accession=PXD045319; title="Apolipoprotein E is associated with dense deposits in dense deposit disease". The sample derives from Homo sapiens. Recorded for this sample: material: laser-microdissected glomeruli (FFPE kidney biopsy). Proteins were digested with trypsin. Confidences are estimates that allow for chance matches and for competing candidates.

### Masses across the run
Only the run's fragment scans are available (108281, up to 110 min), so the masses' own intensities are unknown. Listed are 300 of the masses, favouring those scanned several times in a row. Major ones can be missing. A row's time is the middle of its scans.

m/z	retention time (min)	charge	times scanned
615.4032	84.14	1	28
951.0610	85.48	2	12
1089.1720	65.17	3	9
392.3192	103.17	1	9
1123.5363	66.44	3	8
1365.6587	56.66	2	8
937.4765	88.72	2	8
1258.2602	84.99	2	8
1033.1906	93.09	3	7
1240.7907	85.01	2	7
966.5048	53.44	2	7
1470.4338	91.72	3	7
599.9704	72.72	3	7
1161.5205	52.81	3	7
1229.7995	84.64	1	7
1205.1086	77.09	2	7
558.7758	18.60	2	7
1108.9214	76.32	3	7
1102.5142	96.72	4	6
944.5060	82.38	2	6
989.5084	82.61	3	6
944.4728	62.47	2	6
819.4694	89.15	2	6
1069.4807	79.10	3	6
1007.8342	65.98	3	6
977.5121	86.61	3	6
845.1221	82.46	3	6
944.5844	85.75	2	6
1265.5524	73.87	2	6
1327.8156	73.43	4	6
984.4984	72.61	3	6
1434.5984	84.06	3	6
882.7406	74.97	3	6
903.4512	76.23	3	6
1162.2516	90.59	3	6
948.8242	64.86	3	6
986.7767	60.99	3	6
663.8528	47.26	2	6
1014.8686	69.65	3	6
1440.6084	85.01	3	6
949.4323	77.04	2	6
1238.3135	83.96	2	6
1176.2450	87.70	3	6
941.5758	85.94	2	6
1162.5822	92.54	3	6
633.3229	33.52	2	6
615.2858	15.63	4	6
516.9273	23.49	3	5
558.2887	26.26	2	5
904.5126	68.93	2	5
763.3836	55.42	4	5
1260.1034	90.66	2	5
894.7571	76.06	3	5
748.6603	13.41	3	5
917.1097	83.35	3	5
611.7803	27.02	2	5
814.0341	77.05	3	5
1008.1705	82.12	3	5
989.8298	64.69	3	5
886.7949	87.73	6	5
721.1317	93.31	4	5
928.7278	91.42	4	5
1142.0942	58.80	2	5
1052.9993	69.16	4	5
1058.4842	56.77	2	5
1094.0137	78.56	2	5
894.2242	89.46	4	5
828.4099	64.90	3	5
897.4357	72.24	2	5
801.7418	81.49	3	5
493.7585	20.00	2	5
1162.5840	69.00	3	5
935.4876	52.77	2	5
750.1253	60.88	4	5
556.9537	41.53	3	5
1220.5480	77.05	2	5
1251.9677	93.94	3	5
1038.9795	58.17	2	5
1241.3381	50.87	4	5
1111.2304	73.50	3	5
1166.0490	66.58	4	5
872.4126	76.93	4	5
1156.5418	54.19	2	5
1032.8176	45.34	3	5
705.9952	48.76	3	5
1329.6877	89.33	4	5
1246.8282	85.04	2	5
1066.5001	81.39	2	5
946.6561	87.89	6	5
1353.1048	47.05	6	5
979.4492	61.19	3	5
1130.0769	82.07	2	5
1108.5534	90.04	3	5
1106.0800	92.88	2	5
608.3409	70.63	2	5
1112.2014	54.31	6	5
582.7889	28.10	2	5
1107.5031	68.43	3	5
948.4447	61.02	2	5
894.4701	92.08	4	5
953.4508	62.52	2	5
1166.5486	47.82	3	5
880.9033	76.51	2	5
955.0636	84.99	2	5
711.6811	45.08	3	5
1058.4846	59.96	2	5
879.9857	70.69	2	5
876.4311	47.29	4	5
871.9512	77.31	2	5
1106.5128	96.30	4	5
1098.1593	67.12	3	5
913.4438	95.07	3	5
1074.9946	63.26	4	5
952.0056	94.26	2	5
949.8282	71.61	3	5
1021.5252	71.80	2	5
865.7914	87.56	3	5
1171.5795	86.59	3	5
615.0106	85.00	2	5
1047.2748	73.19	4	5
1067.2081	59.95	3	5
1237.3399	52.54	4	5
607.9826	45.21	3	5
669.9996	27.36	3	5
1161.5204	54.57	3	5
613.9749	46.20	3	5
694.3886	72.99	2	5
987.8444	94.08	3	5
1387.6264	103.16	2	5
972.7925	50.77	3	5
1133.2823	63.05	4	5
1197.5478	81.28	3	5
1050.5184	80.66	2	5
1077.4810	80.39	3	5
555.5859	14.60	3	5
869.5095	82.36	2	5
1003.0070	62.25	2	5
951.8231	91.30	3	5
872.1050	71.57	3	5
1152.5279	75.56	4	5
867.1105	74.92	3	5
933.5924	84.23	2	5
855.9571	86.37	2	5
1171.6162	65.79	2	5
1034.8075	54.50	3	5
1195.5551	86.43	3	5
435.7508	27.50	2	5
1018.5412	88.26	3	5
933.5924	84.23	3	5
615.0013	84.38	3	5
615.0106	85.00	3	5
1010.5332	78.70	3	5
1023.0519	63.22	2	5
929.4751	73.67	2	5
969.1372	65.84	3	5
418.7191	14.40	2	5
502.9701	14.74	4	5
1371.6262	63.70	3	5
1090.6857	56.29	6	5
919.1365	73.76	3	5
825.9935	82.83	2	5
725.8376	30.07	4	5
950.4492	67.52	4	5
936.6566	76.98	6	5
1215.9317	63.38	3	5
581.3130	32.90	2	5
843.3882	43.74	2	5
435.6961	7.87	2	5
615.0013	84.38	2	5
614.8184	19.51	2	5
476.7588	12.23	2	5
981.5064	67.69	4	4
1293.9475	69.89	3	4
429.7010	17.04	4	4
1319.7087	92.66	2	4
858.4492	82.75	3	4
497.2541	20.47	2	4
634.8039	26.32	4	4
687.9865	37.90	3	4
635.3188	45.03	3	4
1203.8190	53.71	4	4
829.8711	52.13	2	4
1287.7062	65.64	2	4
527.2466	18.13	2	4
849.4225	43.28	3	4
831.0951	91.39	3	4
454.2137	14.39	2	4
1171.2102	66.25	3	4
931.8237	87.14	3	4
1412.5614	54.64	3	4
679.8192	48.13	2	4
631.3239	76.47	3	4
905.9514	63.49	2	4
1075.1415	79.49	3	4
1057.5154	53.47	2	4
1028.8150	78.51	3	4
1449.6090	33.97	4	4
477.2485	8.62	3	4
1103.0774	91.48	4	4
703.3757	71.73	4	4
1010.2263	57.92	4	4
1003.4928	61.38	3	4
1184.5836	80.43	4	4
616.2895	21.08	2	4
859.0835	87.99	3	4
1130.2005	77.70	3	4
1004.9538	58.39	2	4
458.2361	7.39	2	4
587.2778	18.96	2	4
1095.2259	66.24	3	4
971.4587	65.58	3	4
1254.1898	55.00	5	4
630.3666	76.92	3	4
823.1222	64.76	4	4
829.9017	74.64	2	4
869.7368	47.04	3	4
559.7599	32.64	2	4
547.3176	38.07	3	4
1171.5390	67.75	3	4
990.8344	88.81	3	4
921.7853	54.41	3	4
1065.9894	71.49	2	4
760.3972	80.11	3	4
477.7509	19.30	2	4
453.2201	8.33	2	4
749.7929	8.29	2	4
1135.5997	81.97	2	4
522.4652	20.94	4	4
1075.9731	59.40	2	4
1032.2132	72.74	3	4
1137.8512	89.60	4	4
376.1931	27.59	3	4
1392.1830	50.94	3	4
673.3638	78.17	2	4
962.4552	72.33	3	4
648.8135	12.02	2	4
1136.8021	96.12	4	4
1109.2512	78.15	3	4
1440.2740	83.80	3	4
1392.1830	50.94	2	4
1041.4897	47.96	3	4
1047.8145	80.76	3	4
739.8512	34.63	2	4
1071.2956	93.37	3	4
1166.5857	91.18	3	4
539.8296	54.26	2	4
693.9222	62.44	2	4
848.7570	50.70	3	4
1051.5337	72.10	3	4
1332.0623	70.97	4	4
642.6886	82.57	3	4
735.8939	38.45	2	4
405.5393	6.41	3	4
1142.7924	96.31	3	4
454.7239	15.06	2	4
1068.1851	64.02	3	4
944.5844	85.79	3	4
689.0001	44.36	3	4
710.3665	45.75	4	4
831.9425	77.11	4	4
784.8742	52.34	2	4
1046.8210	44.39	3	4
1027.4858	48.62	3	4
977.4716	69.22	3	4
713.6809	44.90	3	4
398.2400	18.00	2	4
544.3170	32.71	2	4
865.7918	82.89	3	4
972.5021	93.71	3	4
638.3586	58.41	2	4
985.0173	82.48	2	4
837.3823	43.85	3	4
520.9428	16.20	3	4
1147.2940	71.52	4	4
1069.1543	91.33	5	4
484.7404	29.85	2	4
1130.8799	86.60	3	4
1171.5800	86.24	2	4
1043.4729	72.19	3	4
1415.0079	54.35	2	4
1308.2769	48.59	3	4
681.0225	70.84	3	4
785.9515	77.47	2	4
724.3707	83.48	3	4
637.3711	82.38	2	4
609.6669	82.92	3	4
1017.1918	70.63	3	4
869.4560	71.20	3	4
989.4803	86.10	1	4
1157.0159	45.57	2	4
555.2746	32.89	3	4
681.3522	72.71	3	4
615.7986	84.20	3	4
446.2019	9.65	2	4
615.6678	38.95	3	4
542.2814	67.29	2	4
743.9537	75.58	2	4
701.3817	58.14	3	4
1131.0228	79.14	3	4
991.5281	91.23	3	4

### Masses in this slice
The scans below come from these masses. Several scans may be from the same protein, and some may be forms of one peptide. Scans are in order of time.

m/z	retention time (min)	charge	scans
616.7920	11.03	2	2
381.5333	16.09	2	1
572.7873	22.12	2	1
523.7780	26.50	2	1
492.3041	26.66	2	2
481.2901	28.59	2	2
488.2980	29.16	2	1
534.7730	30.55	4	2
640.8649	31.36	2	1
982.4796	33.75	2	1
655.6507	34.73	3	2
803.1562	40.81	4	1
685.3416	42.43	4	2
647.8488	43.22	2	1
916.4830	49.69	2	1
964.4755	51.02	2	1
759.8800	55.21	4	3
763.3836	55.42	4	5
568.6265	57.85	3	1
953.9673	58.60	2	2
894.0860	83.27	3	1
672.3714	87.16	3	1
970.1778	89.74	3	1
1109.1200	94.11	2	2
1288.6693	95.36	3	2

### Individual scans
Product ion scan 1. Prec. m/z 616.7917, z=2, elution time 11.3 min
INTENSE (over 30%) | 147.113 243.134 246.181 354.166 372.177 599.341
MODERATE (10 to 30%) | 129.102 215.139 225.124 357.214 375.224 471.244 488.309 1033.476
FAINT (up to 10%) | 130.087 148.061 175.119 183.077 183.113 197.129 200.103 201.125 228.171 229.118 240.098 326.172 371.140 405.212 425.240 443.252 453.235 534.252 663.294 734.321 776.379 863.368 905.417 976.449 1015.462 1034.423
Explained peaks: y1 = 175.119 | y3 = 405.212 | y4 = 534.252 | y5 = 663.294 | y6 = 776.379 | y7 = 905.417 | y8 = 1033.476 | b2 = 200.103 | y8-H2O = 1015.462 | b2-NH3 = 183.077
Sequences that fit:
1) AQQELEEQ[+0.9840]TR | 0.85

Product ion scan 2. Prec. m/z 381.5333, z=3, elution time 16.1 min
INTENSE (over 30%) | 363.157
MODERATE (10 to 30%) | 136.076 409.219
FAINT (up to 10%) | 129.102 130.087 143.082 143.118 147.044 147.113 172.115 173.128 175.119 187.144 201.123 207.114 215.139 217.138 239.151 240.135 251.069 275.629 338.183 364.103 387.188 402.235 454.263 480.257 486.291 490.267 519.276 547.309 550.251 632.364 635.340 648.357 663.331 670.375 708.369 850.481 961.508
Explained peaks: y1 = 175.119 | y3 = 409.219 | y4 = 480.257 | b2 = 215.139 | b5 = 550.251 | b6 = 663.331 | a2 = 187.144 | a6 = 635.340 | Y immonium = 136.076
Sequences that fit:
1) ITDYGLASFR | 0.99

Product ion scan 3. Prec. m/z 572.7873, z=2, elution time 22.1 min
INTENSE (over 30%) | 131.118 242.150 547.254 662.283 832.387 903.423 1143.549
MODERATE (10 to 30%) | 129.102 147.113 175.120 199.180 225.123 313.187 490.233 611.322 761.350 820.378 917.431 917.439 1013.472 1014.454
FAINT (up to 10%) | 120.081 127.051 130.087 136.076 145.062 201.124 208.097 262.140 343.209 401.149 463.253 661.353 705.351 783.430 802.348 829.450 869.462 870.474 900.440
Explained peaks: y1 = 147.113 | y2 = 262.140 | y4 = 490.233 | y5 = 547.254 | y6 = 662.283 | y7 = 761.350 | y8 = 832.387 | y9 = 903.423 | b2 = 242.150 | b3 = 313.187 | y1-H2O = 129.102 | y1-NH3 = 130.087 | y10-H2O = 1013.472 | y10-NH3 = 1014.454 | b2-NH3 = 225.123 | internal DGPM = 401.149
Sequences that fit:
1) LQAAVDGPMDK | 0.99

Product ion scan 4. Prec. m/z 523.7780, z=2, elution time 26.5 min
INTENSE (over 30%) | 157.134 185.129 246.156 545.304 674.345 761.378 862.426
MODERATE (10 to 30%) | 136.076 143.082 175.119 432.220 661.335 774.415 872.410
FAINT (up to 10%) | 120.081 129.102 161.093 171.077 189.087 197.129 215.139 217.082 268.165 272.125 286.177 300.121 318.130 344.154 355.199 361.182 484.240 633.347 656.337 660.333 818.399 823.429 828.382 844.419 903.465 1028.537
Explained peaks: y1 = 175.119 | y2 = 246.156 | y3 = 361.182 | y4 = 432.220 | y5 = 545.304 | y6 = 674.345 | y7 = 761.378 | y8 = 862.426 | b2 = 185.129 | b3 = 286.177 | y3-NH3 = 344.154 | y6-H2O = 656.337 | y8-H2O = 844.419 | b3-H2O = 268.165 | b4-H2O = 355.199 | b5-H2O = 484.240 | a2 = 157.134 | internal TS-CO = 161.093 | internal TS-H2O = 171.077 | internal TS = 189.087 | internal LT-H2O = 197.129 | internal LT = 215.139 | internal SE = 217.082 | internal TSE-H2O = 300.121 | internal TSE = 318.130
Sequences that fit:
1) ALTSELAN[+0.9840]AR | 0.99

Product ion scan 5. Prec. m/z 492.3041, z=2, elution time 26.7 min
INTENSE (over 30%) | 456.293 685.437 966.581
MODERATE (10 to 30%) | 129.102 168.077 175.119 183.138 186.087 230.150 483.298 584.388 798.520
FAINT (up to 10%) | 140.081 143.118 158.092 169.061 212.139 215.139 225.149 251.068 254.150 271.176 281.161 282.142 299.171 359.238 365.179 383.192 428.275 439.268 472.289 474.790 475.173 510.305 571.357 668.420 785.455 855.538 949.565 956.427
Explained peaks: y1 = 175.119 | y4 = 456.293 | y8 = 855.538 | y8 2+ = 428.275 | y1-NH3 = 158.092 | y2-NH3 = 271.176 | y4-NH3 = 439.268 | y6-NH3 2+ = 299.171 | b4-H2O 2+ = 212.139 | b5-H2O = 510.305 | prec-H2O 2+ = 483.298
Sequences that fit:
1) QKLASAPLR | 0.75
2) QKLASPALR | 0.10
Two adjacent residues could be the other way round.

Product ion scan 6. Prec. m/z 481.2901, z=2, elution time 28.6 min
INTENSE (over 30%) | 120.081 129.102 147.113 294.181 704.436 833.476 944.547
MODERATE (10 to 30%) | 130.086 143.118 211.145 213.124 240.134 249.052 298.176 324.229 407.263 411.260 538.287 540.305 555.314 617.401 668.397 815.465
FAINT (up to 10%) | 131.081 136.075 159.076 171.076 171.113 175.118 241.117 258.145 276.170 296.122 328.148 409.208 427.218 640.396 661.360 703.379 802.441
Explained peaks: y1 = 147.113 | y2 = 294.181 | y3 = 407.263 | y5 = 617.401 | y6 = 704.436 | y7 = 833.476 | b2 = 258.145 | b5 = 555.314 | b6 = 668.397 | b7 = 815.465 | y1-H2O = 129.102 | y1-NH3 = 130.086 | y2-H2O = 276.170 | b2-H2O = 240.134 | b2-NH3 = 241.117 | b3-NH3 = 328.148 | b5-NH3 = 538.287 | internal PL = 211.145 | internal SPL = 298.176 | internal PLL = 324.229 | internal SPLL = 411.260 | internal ESPL = 427.218 | F immonium = 120.081
Sequences that fit:
1) KESPLLFK | 0.99

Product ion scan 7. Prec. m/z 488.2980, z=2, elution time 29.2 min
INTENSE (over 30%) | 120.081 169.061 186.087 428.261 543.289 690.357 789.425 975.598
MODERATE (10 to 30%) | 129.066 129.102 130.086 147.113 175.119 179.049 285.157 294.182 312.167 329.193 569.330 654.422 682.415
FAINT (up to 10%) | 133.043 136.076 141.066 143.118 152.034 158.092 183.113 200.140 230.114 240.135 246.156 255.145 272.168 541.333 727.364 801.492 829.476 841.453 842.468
Explained peaks: y1 = 147.113 | y2 = 294.182 | b5 = 569.330 | b6 = 682.415 | b7 = 829.476 | y1-H2O = 129.102 | y1-NH3 = 130.086 | a5 = 541.333 | a6 = 654.422 | a7 = 801.492 | F immonium = 120.081
Sequences that fit:
1) K[+14.0157]ESPLLFK | 0.35

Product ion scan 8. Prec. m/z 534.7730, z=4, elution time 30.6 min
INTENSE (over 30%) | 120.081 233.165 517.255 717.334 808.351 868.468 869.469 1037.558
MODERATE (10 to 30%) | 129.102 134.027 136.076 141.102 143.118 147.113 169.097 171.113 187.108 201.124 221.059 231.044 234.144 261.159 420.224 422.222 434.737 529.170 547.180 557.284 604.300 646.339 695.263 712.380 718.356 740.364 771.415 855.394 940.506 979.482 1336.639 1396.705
Explained peaks: y1 = 147.113 | y2 = 234.144 | y6 = 646.339 | y13 = 1396.705 | b6 = 740.364 | y1-H2O = 129.102 | b11-H2O 2+ = 604.300 | a6 = 712.380 | F immonium = 120.081
Sequences that fit:
1) FNHN[+0.9840]LLPSETAHKPDLSSK | 0.35
2) FN[+0.9840]HNLLPSETAHKPDLSSK | 0.35
Localization is not certain.

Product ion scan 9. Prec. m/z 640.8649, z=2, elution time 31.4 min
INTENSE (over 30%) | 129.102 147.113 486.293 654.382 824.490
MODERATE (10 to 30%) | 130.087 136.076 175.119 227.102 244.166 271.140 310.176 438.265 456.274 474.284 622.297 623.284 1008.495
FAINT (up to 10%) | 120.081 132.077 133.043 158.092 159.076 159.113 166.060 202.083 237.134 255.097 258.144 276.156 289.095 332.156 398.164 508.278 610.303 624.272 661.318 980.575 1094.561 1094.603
Explained peaks: y1 = 147.113 | y2 = 276.156 | y4 = 486.293 | y6 = 654.382 | y8 = 824.490 | y9 = 980.575 | y1-H2O = 129.102 | y1-NH3 = 130.087 | y2-H2O = 258.144 | a2 = 159.113 | internal SN = 202.083 | internal NK[+27.9949] = 271.140 | internal PAPIE = 508.278
Sequences that fit:
1) VSNK[+27.9949]GLPAPIEK | 0.90

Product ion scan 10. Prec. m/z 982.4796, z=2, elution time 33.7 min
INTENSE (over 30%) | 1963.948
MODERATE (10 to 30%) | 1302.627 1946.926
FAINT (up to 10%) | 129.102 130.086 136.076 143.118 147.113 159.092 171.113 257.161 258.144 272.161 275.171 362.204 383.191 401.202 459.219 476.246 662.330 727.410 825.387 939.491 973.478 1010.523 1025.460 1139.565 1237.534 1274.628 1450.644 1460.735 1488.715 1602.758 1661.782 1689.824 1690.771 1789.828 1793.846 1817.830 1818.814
Explained peaks: y1 = 147.113 | y2 = 275.171 | y3 = 362.204 | y4 = 476.246 | y5 = 662.330 | y6 = 825.387 | y8 = 1025.460 | y10 = 1237.534 | y15 = 1793.846 | b2 = 171.113 | b3 = 272.161 | b4 = 401.202 | b7 = 727.410 | b9 = 939.491 | b10 = 1010.523 | b11 = 1139.565 | b12 = 1302.627 | b13 = 1488.715 | b14 = 1602.758 | b16 = 1817.830 | y1-H2O = 129.102 | y1-NH3 = 130.086 | y2-H2O = 257.161 | y2-NH3 = 258.144 | y4-NH3 = 459.219 | b4-H2O = 383.191 | a2 = 143.118 | a12 = 1274.628 | prec-H2O 2+ = 973.478 | prec = 1963.948 | Y immonium = 136.076 | W immonium = 159.092
Sequences that fit:
1) AVTELGRPDAEYWNSQK | 0.99

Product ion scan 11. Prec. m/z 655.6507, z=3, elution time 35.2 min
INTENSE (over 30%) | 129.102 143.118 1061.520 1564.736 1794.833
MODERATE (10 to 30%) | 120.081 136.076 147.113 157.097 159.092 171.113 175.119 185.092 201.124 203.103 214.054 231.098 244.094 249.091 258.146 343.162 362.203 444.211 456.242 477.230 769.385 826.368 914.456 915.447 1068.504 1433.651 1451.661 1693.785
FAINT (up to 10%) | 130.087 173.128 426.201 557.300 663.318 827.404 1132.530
Against scan 10, the neutral mass is about 0.99 Da heavier. Shared peaks include scan 10's b2, y1 and y3. Moved by the same mass: that scan's y4 to 477.230, y5 to 663.318, y6 to 826.368, y15 to 1794.833.
Explained peaks: y1 = 147.113 | y3 = 362.203 | y4 = 477.230 | y5 = 663.318 | y6 = 826.368 | y12 = 1451.661 | y13 = 1564.736 | y14 = 1693.785 | y15 = 1794.833 | b2 = 171.113 | y1-H2O = 129.102 | y1-NH3 = 130.087 | y2-NH3 = 258.146 | y12-H2O = 1433.651 | a2 = 143.118 | internal VT-CO = 173.128 | internal VT = 201.124 | internal TE-CO = 203.103 | internal TE = 231.098 | Y immonium = 136.076 | W immonium = 159.092
Sequences that fit:
1) AVTELGRPDAEYWN[+0.9840]SQK | 0.95

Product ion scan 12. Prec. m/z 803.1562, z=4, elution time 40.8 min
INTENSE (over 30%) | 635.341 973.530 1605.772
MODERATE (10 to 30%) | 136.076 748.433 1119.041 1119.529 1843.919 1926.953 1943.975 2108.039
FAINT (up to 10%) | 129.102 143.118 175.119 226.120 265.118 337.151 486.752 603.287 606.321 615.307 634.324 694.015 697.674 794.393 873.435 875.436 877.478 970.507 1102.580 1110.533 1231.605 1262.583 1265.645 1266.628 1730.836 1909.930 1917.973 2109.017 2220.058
Explained peaks: y5 = 635.341 | y6 = 748.433 | y8 = 973.530 | y9 = 1102.580 | y10 = 1265.645 | b6 = 603.287 | b12 = 1262.583 | b16 = 1730.836 | b17 = 1843.919 | b17 3+ = 615.307 | b19 = 2108.039 | b20 2+ = 1119.041 | b22 2+ = 1231.605 | y1-H2O = 129.102 | b18-H2O = 1926.953 | b20-NH3 = 2220.058 | b20-NH3 2+ = 1110.533 | internal PQ = 226.120 | internal TY = 265.118 | Y immonium = 136.076
Sequences that fit:
1) [-17.0265]-QPAVSHPGHRPDKEPNLTYEPQLPYVEK | 0.90

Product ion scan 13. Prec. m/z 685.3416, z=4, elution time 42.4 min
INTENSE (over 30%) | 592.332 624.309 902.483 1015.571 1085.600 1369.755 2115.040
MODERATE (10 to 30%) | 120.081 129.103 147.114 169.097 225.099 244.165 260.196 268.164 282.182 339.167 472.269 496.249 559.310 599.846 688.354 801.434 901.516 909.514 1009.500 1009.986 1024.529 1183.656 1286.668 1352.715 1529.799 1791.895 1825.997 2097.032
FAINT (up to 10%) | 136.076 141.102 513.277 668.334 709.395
Explained peaks: y1 = 147.114 | y2 = 244.165 | y6 = 709.395 | y8 = 909.514 | y11 = 1286.668 | y14 = 1529.799 | y16 = 1791.895 | y18 2+ = 1009.500 | y19 = 2115.040 | b2 = 225.099 | b5 = 496.249 | b6 = 624.309 | y1-H2O = 129.103 | y19-H2O = 2097.032 | F immonium = 120.081
Sequences that fit:
1) SHSLAQPPEFDSGVETFSIHAEKPK | 0.90

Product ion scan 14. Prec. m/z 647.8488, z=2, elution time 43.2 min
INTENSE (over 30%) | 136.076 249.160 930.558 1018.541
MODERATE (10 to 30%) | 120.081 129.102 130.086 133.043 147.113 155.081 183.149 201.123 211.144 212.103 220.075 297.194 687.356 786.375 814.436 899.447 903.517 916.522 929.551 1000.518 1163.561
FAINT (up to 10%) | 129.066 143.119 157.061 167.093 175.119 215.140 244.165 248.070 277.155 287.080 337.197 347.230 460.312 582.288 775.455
Explained peaks: y1 = 147.113 | y3 = 347.230 | y4 = 460.312 | y7 = 775.455 | y9 = 903.517 | y10 = 1018.541 | b2 = 277.155 | y1-H2O = 129.102 | y1-NH3 = 130.086 | a2 = 249.160 | internal GA = 129.066 | internal TV = 201.123 | internal LT = 215.140 | Y immonium = 136.076
Sequences that fit:
1) YLDGAESVLTVK | 0.99

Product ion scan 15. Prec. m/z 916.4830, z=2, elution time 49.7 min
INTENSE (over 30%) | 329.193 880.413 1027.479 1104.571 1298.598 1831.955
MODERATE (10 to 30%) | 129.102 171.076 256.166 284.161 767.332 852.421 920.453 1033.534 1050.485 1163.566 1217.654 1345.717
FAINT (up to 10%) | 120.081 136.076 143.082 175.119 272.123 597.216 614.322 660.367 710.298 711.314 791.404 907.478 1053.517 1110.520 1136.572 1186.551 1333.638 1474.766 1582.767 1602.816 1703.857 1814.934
Explained peaks: y1 = 175.119 | y6 = 660.367 | y7 = 791.404 | y8 = 920.453 | y9 = 1033.534 | y10 = 1104.571 | y11 = 1217.654 | y12 = 1345.717 | y13 = 1474.766 | y14 = 1602.816 | y15 = 1703.857 | y3-H2O = 329.193 | prec-H2O 2+ = 907.478 | prec = 1831.955
Sequences that fit:
1) KTQEQLALEMAELTAR | 0.99

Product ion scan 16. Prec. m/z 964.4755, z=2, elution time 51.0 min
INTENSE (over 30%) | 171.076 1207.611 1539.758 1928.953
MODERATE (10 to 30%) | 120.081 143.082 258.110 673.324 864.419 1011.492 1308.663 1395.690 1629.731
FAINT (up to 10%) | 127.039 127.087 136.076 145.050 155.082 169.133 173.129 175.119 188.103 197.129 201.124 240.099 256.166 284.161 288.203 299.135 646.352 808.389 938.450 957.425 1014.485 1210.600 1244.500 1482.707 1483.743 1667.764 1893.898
Explained peaks: y1 = 175.119 | y6 = 646.352 | y8 = 864.419 | y9 = 1011.492 | y11 = 1207.611 | y12 = 1308.663 | y13 = 1395.690 | y14 = 1482.707 | y15 = 1539.758 | b2-H2O = 171.076 | b3-H2O = 258.110 | internal PV-CO = 169.133 | internal SL-CO = 173.129 | internal PV = 197.129 | internal SL = 201.124 | F immonium = 120.081
Sequences that fit:
1) STSLGSSTPVFSMSSPISR | 0.99

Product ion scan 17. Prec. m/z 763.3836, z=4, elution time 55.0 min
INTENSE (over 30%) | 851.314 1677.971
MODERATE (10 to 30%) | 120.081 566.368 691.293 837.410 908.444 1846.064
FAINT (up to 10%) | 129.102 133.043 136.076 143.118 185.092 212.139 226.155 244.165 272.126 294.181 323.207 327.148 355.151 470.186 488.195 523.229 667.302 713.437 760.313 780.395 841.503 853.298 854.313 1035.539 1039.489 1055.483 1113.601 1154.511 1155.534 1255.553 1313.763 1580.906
Explained peaks: y2 = 244.165 | y5 = 566.368 | y6 = 713.437 | y12 = 1313.763 | y15 = 1580.906 | y16 = 1677.971 | y18 = 1846.064 | b5 = 691.293 | b6 = 851.314 | b19 2+ = 1039.489 | y1-H2O = 129.102 | y2-H2O = 226.155 | internal PS = 185.092 | internal PPV = 294.181 | internal PPK = 323.207 | F immonium = 120.081 | C(cam) immonium = 133.043
Sequences that fit:
1) KC[+71.0371]C[+57.0215]VEC[+57.0215]PPC[+57.0215]PAPPVAGPSVFLFPPKPK | 0.35

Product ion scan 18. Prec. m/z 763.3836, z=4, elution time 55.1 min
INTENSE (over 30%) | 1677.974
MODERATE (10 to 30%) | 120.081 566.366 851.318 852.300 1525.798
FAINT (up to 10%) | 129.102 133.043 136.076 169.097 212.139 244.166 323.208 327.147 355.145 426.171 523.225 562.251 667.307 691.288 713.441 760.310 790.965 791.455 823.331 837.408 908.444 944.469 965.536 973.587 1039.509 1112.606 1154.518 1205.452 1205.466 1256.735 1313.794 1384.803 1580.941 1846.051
Explained peaks: y2 = 244.166 | y5 = 566.366 | y6 = 713.441 | y8 = 973.587 | y11 = 1256.735 | y13 = 1384.803 | y15 = 1580.941 | y15 2+ = 790.965 | y16 = 1677.974 | y18 = 1846.051 | b4 = 562.251 | b5 = 691.288 | b6 = 851.318 | b6 2+ = 426.171 | b8 2+ = 523.225 | b9 = 1205.452 | y1-H2O = 129.102 | a6 = 823.331 | internal PA = 169.097 | internal PPK = 323.208 | internal C[+57.0215]PP = 355.145 | F immonium = 120.081 | C(cam) immonium = 133.043
Sequences that fit:
1) KC[+71.0371]C[+57.0215]VEC[+57.0215]PPC[+57.0215]PAPPVAGPSVFLFPPKPK | 0.70

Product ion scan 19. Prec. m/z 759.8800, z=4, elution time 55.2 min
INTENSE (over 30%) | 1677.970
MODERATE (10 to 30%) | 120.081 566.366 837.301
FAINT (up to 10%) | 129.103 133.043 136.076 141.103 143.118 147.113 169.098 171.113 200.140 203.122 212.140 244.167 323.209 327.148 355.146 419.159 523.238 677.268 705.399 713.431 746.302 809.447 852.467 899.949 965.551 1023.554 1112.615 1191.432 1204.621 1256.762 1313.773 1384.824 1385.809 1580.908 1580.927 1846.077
Explained peaks: y1 = 147.113 | y2 = 244.167 | y5 = 566.366 | y6 = 713.431 | y11 = 1256.762 | y12 = 1313.773 | y13 = 1384.824 | y15 = 1580.927 | y16 = 1677.970 | y18 = 1846.077 | b5 = 677.268 | b6 = 837.301 | b6 2+ = 419.159 | b9 = 1191.432 | y1-H2O = 129.103 | internal PA-CO = 141.103 | internal VA-CO = 143.118 | internal PA = 169.098 | internal VA = 171.113 | internal PPK = 323.209 | internal C[+57.0215]PP = 355.146 | internal PPC[+57.0215]PA = 523.238 | F immonium = 120.081 | C(cam) immonium = 133.043
Sequences that fit:
1) KC[+57.0215]C[+57.0215]VEC[+57.0215]PPC[+57.0215]PAPPVAGPSVFLFPPKPK | 0.90

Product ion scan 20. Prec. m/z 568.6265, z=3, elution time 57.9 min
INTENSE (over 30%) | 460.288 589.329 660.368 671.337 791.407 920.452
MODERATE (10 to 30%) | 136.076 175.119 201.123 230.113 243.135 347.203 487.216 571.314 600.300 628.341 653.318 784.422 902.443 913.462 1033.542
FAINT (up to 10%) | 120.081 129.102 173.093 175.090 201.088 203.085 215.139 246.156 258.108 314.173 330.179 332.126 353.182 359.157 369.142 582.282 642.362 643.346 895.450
Relative to scan 15, this peptide measures about 128.09 Da lighter. The peaks in common include scan 15's y1, y6, y7, y8 and y9.
Explained peaks: y1 = 175.119 | y2 = 246.156 | y3 = 347.203 | y4 = 460.288 | y5 = 589.329 | y6 = 660.368 | y7 = 791.407 | y8 = 920.452 | y9 = 1033.542 | b2 = 230.113 | b3 = 359.157 | b4 = 487.216 | b5 = 600.300 | b6 = 671.337 | b7 = 784.422 | b8 = 913.462 | y3-NH3 = 330.179 | y6-H2O = 642.362 | y6-NH3 = 643.346 | y8-H2O = 902.443 | b8-H2O = 895.450 | internal TA = 173.093 | internal MA-CO = 175.090 | internal AE = 201.088 | internal MA = 203.085 | internal LT = 215.139 | internal LE = 243.135 | internal QE = 258.108 | internal ALE = 314.173 | internal EMA = 332.126
Sequences that fit:
1) TQEQLALEMAELTAR | 0.99

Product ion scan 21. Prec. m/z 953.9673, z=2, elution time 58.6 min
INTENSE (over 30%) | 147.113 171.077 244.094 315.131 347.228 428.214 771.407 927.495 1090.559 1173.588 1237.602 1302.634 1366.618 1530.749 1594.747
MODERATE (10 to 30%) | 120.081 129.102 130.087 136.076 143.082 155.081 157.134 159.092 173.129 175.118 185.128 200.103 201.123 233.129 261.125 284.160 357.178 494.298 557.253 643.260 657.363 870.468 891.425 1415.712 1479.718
Explained peaks: y1 = 147.113 | y3 = 347.228 | y4 = 494.298 | y5 = 657.363 | y6 = 771.407 | y7 = 870.468 | y8 = 927.495 | y9 = 1090.559 | y10 = 1237.602 | y12 = 1479.718 | y13 = 1594.747 | b2 = 185.128 | b4 = 428.214 | y1-H2O = 129.102 | y1-NH3 = 130.087 | y10-CH4SO = 1173.588 | y11-CH4SO = 1302.634 | y12-CH4SO = 1415.712 | y13-CH4SO = 1530.749 | a2 = 157.134 | internal SI-CO = 173.129 | internal AQ = 200.103 | internal SI = 201.123 | internal QD = 244.094 | internal AQD = 315.131 | internal QDL = 357.178 | F immonium = 120.081 | Y immonium = 136.076
Sequences that fit:
1) IAQDLEM[+15.9949]YGVNYFSIK | 0.99

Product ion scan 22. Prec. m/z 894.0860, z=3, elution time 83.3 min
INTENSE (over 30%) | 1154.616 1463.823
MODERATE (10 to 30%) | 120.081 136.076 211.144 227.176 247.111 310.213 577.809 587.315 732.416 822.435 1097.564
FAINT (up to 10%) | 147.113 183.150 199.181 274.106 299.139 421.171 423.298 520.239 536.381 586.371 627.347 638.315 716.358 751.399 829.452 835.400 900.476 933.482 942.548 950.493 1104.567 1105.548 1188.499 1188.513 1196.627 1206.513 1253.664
Explained peaks: y1 = 147.113 | y5 = 638.315 | y6 = 751.399 | y7 = 822.435 | y8 = 950.493 | y9 = 1097.564 | y10 = 1196.627 | b12 = 1206.513 | b12-H2O = 1188.499 | a2 = 299.139 | internal QYQ[+0.9840] = 421.171 | F immonium = 120.081 | Y immonium = 136.076
Sequences that fit:
1) YYGGGYGSTQATFMVFQALAQYQ[+0.9840]K | 0.50
2) YYGGGYGSTQATFMVFQALAQ[+0.9840]YQK | 0.40
Localization is not certain.

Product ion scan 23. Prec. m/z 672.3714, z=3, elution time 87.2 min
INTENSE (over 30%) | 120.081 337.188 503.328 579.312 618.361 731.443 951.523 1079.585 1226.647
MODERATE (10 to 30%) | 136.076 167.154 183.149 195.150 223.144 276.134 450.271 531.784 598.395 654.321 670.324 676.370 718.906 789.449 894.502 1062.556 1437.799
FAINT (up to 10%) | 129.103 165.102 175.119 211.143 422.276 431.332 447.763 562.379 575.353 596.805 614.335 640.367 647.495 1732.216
Explained peaks: y7 = 731.443 | y8 = 894.502 | y8 2+ = 447.763 | y9 = 951.523 | y11 2+ = 618.361 | b9 = 1062.556 | b9 2+ = 531.784 | b12 2+ = 670.324 | y1-H2O = 129.103 | y13-NH3 2+ = 718.906 | F immonium = 120.081 | Y immonium = 136.076
Sequences that fit:
1) TDLETAFRKGYGILPGFK selected as M+2 | 0.25

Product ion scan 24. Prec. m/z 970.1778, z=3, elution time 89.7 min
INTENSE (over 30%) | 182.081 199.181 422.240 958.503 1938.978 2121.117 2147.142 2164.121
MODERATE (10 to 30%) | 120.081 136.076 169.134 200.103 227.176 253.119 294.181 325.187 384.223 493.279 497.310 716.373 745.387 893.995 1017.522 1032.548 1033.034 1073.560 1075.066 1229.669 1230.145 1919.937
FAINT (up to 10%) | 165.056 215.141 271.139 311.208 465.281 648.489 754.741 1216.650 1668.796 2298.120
Explained peaks: y6 = 745.387 | b2 = 200.103 | b3 = 271.139 | b4 = 384.223 | b5 = 497.310 | b17 2+ = 1017.522 | b18-NH3 2+ = 1073.560 | Y immonium = 136.076
Sequences that fit:
1) AQALLWLYIC[+57.0215]TLEAKMQEGIERDR selected as M+1 | 0.70

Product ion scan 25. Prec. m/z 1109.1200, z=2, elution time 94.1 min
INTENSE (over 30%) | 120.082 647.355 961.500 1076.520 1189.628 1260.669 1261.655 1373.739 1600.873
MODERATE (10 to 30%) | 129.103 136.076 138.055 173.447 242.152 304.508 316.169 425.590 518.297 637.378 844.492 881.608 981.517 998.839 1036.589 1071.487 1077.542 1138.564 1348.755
Explained peaks: y6 = 647.355 | y9 = 961.500 | y10 = 1076.520 | y11 = 1189.628 | y12 = 1260.669 | y13 = 1373.739 | y15 = 1600.873 | b5 = 518.297 | b8 = 844.492 | y1-H2O = 129.103 | b3-H2O = 316.169 | F immonium = 120.082
Sequences that fit:
1) VFSLAVNLIAIDSQVLC[+57.0215]GAVK | 0.90

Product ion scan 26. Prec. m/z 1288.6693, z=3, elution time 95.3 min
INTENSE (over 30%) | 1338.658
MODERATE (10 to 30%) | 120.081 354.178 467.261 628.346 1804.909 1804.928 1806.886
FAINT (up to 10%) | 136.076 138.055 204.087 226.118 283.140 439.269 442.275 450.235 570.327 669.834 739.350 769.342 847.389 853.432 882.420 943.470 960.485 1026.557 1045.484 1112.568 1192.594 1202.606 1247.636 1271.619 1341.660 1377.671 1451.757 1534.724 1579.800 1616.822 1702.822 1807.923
Explained peaks: y4 = 570.327 | y9 = 1112.568 | y11 = 1338.658 | y11 2+ = 669.834 | y12 = 1451.757 | y14 = 1579.800 | y16 = 1804.909 | b9 = 847.389 | b10 = 960.485 | b13 = 1247.636 | b16 = 1534.724 | b10-NH3 = 943.470 | b18-H2O = 1702.822 | internal PQ = 226.118 | internal PQG = 283.140 | internal PQGA = 354.178 | internal PQGAI = 467.261 | F immonium = 120.081 | Y immonium = 136.076
Sequences that fit:
1) GIFNSN[+0.9840]GGVLSSIETGVSIIIPQGAIPEGVEQEIYFK | 0.75
2) GIFN[+0.9840]SNGGVLSSIETGVSIIIPQGAIPEGVEQEIYFK | 0.15
Localization is not certain.

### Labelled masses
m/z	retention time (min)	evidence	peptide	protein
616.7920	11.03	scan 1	AQQELEEQ[+0.9840]TR	MSN
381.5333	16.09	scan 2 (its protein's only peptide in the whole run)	ITDYGLASFR	NPR2 (rests on one peptide)
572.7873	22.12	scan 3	LQAAVDGPMDK	BCAP31
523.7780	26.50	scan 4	ALTSELAN[+0.9840]AR	MSN
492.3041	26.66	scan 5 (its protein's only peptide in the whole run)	QKLASAPLR (uncertain)	ESPL1, if the peptide is right (rests on one peptide)
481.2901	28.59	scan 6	KESPLLFK	MSN
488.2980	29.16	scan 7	K[+14.0157]ESPLLFK (only a guess)	MSN, if the peptide is right
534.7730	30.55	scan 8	FNHN[+0.9840]LLPSETAHKPDLSSK (only a guess)	TJP1, if the peptide is right
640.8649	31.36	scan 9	VSNK[+27.9949]GLPAPIEK	IGHG2
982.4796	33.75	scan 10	AVTELGRPDAEYWNSQK	HLA-DRB1 (or a close relative)
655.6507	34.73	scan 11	AVTELGRPDAEYWN[+0.9840]SQK	HLA-DRB1 (or a close relative)
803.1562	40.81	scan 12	[-17.0265]-QPAVSHPGHRPDKEPNLTYEPQLPYVEK	TJP1
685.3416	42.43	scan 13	SHSLAQPPEFDSGVETFSIHAEKPK	TJP1
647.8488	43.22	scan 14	YLDGAESVLTVK	ADGRF5
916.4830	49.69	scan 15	KTQEQLALEMAELTAR	MSN
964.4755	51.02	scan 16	STSLGSSTPVFSMSSPISR	ADGRF5
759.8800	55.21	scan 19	KC[+57.0215]C[+57.0215]VEC[+57.0215]PPC[+57.0215]PAPPVAGPSVFLFPPKPK	IGHG2
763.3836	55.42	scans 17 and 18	KC[+71.0371]C[+57.0215]VEC[+57.0215]PPC[+57.0215]PAPPVAGPSVFLFPPKPK (uncertain)	IGHG2, if the peptide is right
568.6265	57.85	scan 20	TQEQLALEMAELTAR	MSN
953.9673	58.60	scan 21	IAQDLEM[+15.9949]YGVNYFSIK	MSN
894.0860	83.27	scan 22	YYGGGYGSTQATFMVFQALAQYQ[+0.9840]K (site uncertain)	C3
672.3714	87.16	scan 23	TDLETAFRKGYGILPGFK selected as M+2 (only a guess)	ADGRF5, if the peptide is right
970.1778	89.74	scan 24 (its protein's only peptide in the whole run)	AQALLWLYIC[+57.0215]TLEAKMQEGIERDR selected as M+1 (uncertain)	ESPL1, if the peptide is right (rests on one peptide)
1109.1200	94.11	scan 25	VFSLAVNLIAIDSQVLC[+57.0215]GAVK	C3
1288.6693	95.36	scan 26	GIFNSN[+0.9840]GGVLSSIETGVSIIIPQGAIPEGVEQEIYFK (site uncertain)	TJP1

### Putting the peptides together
- Scans 1, 4, 6, 15, 20 and 21: 6 peptides of Moesin (MSN, P26038). These scans cover residues 72-79, 194-209, 361-370, 412-427 and 524-533 of its 577 residues. Scan 7 may belong here too.
- Scans 9 and 19: 2 peptides of Immunoglobulin heavy constant gamma 2 (IGHG2, P01859). These scans cover residues 101-127 and 202-213 of its 395 residues. Scans 17 and 18 may belong here too.
- Scans 12, 13 and 26: 3 peptides of Tight junction protein 1 (TJP1, Q07157). These scans cover residues 1021-1048, 1577-1601 and 1638-1674 of its 1748 residues. Scan 8 may belong here too.
- Scans 14 and 16: 2 peptides of Adhesion G protein-coupled receptor F5 (ADGRF5, Q8IZF2). These scans cover residues 522-533 and 1293-1311 of its 1346 residues. Scan 23 may belong here too.
- Scans 22 and 25: 2 peptides of Complement C3 (C3, P01024). These scans cover residues 1085-1105 and 1261-1284 of its 1663 residues.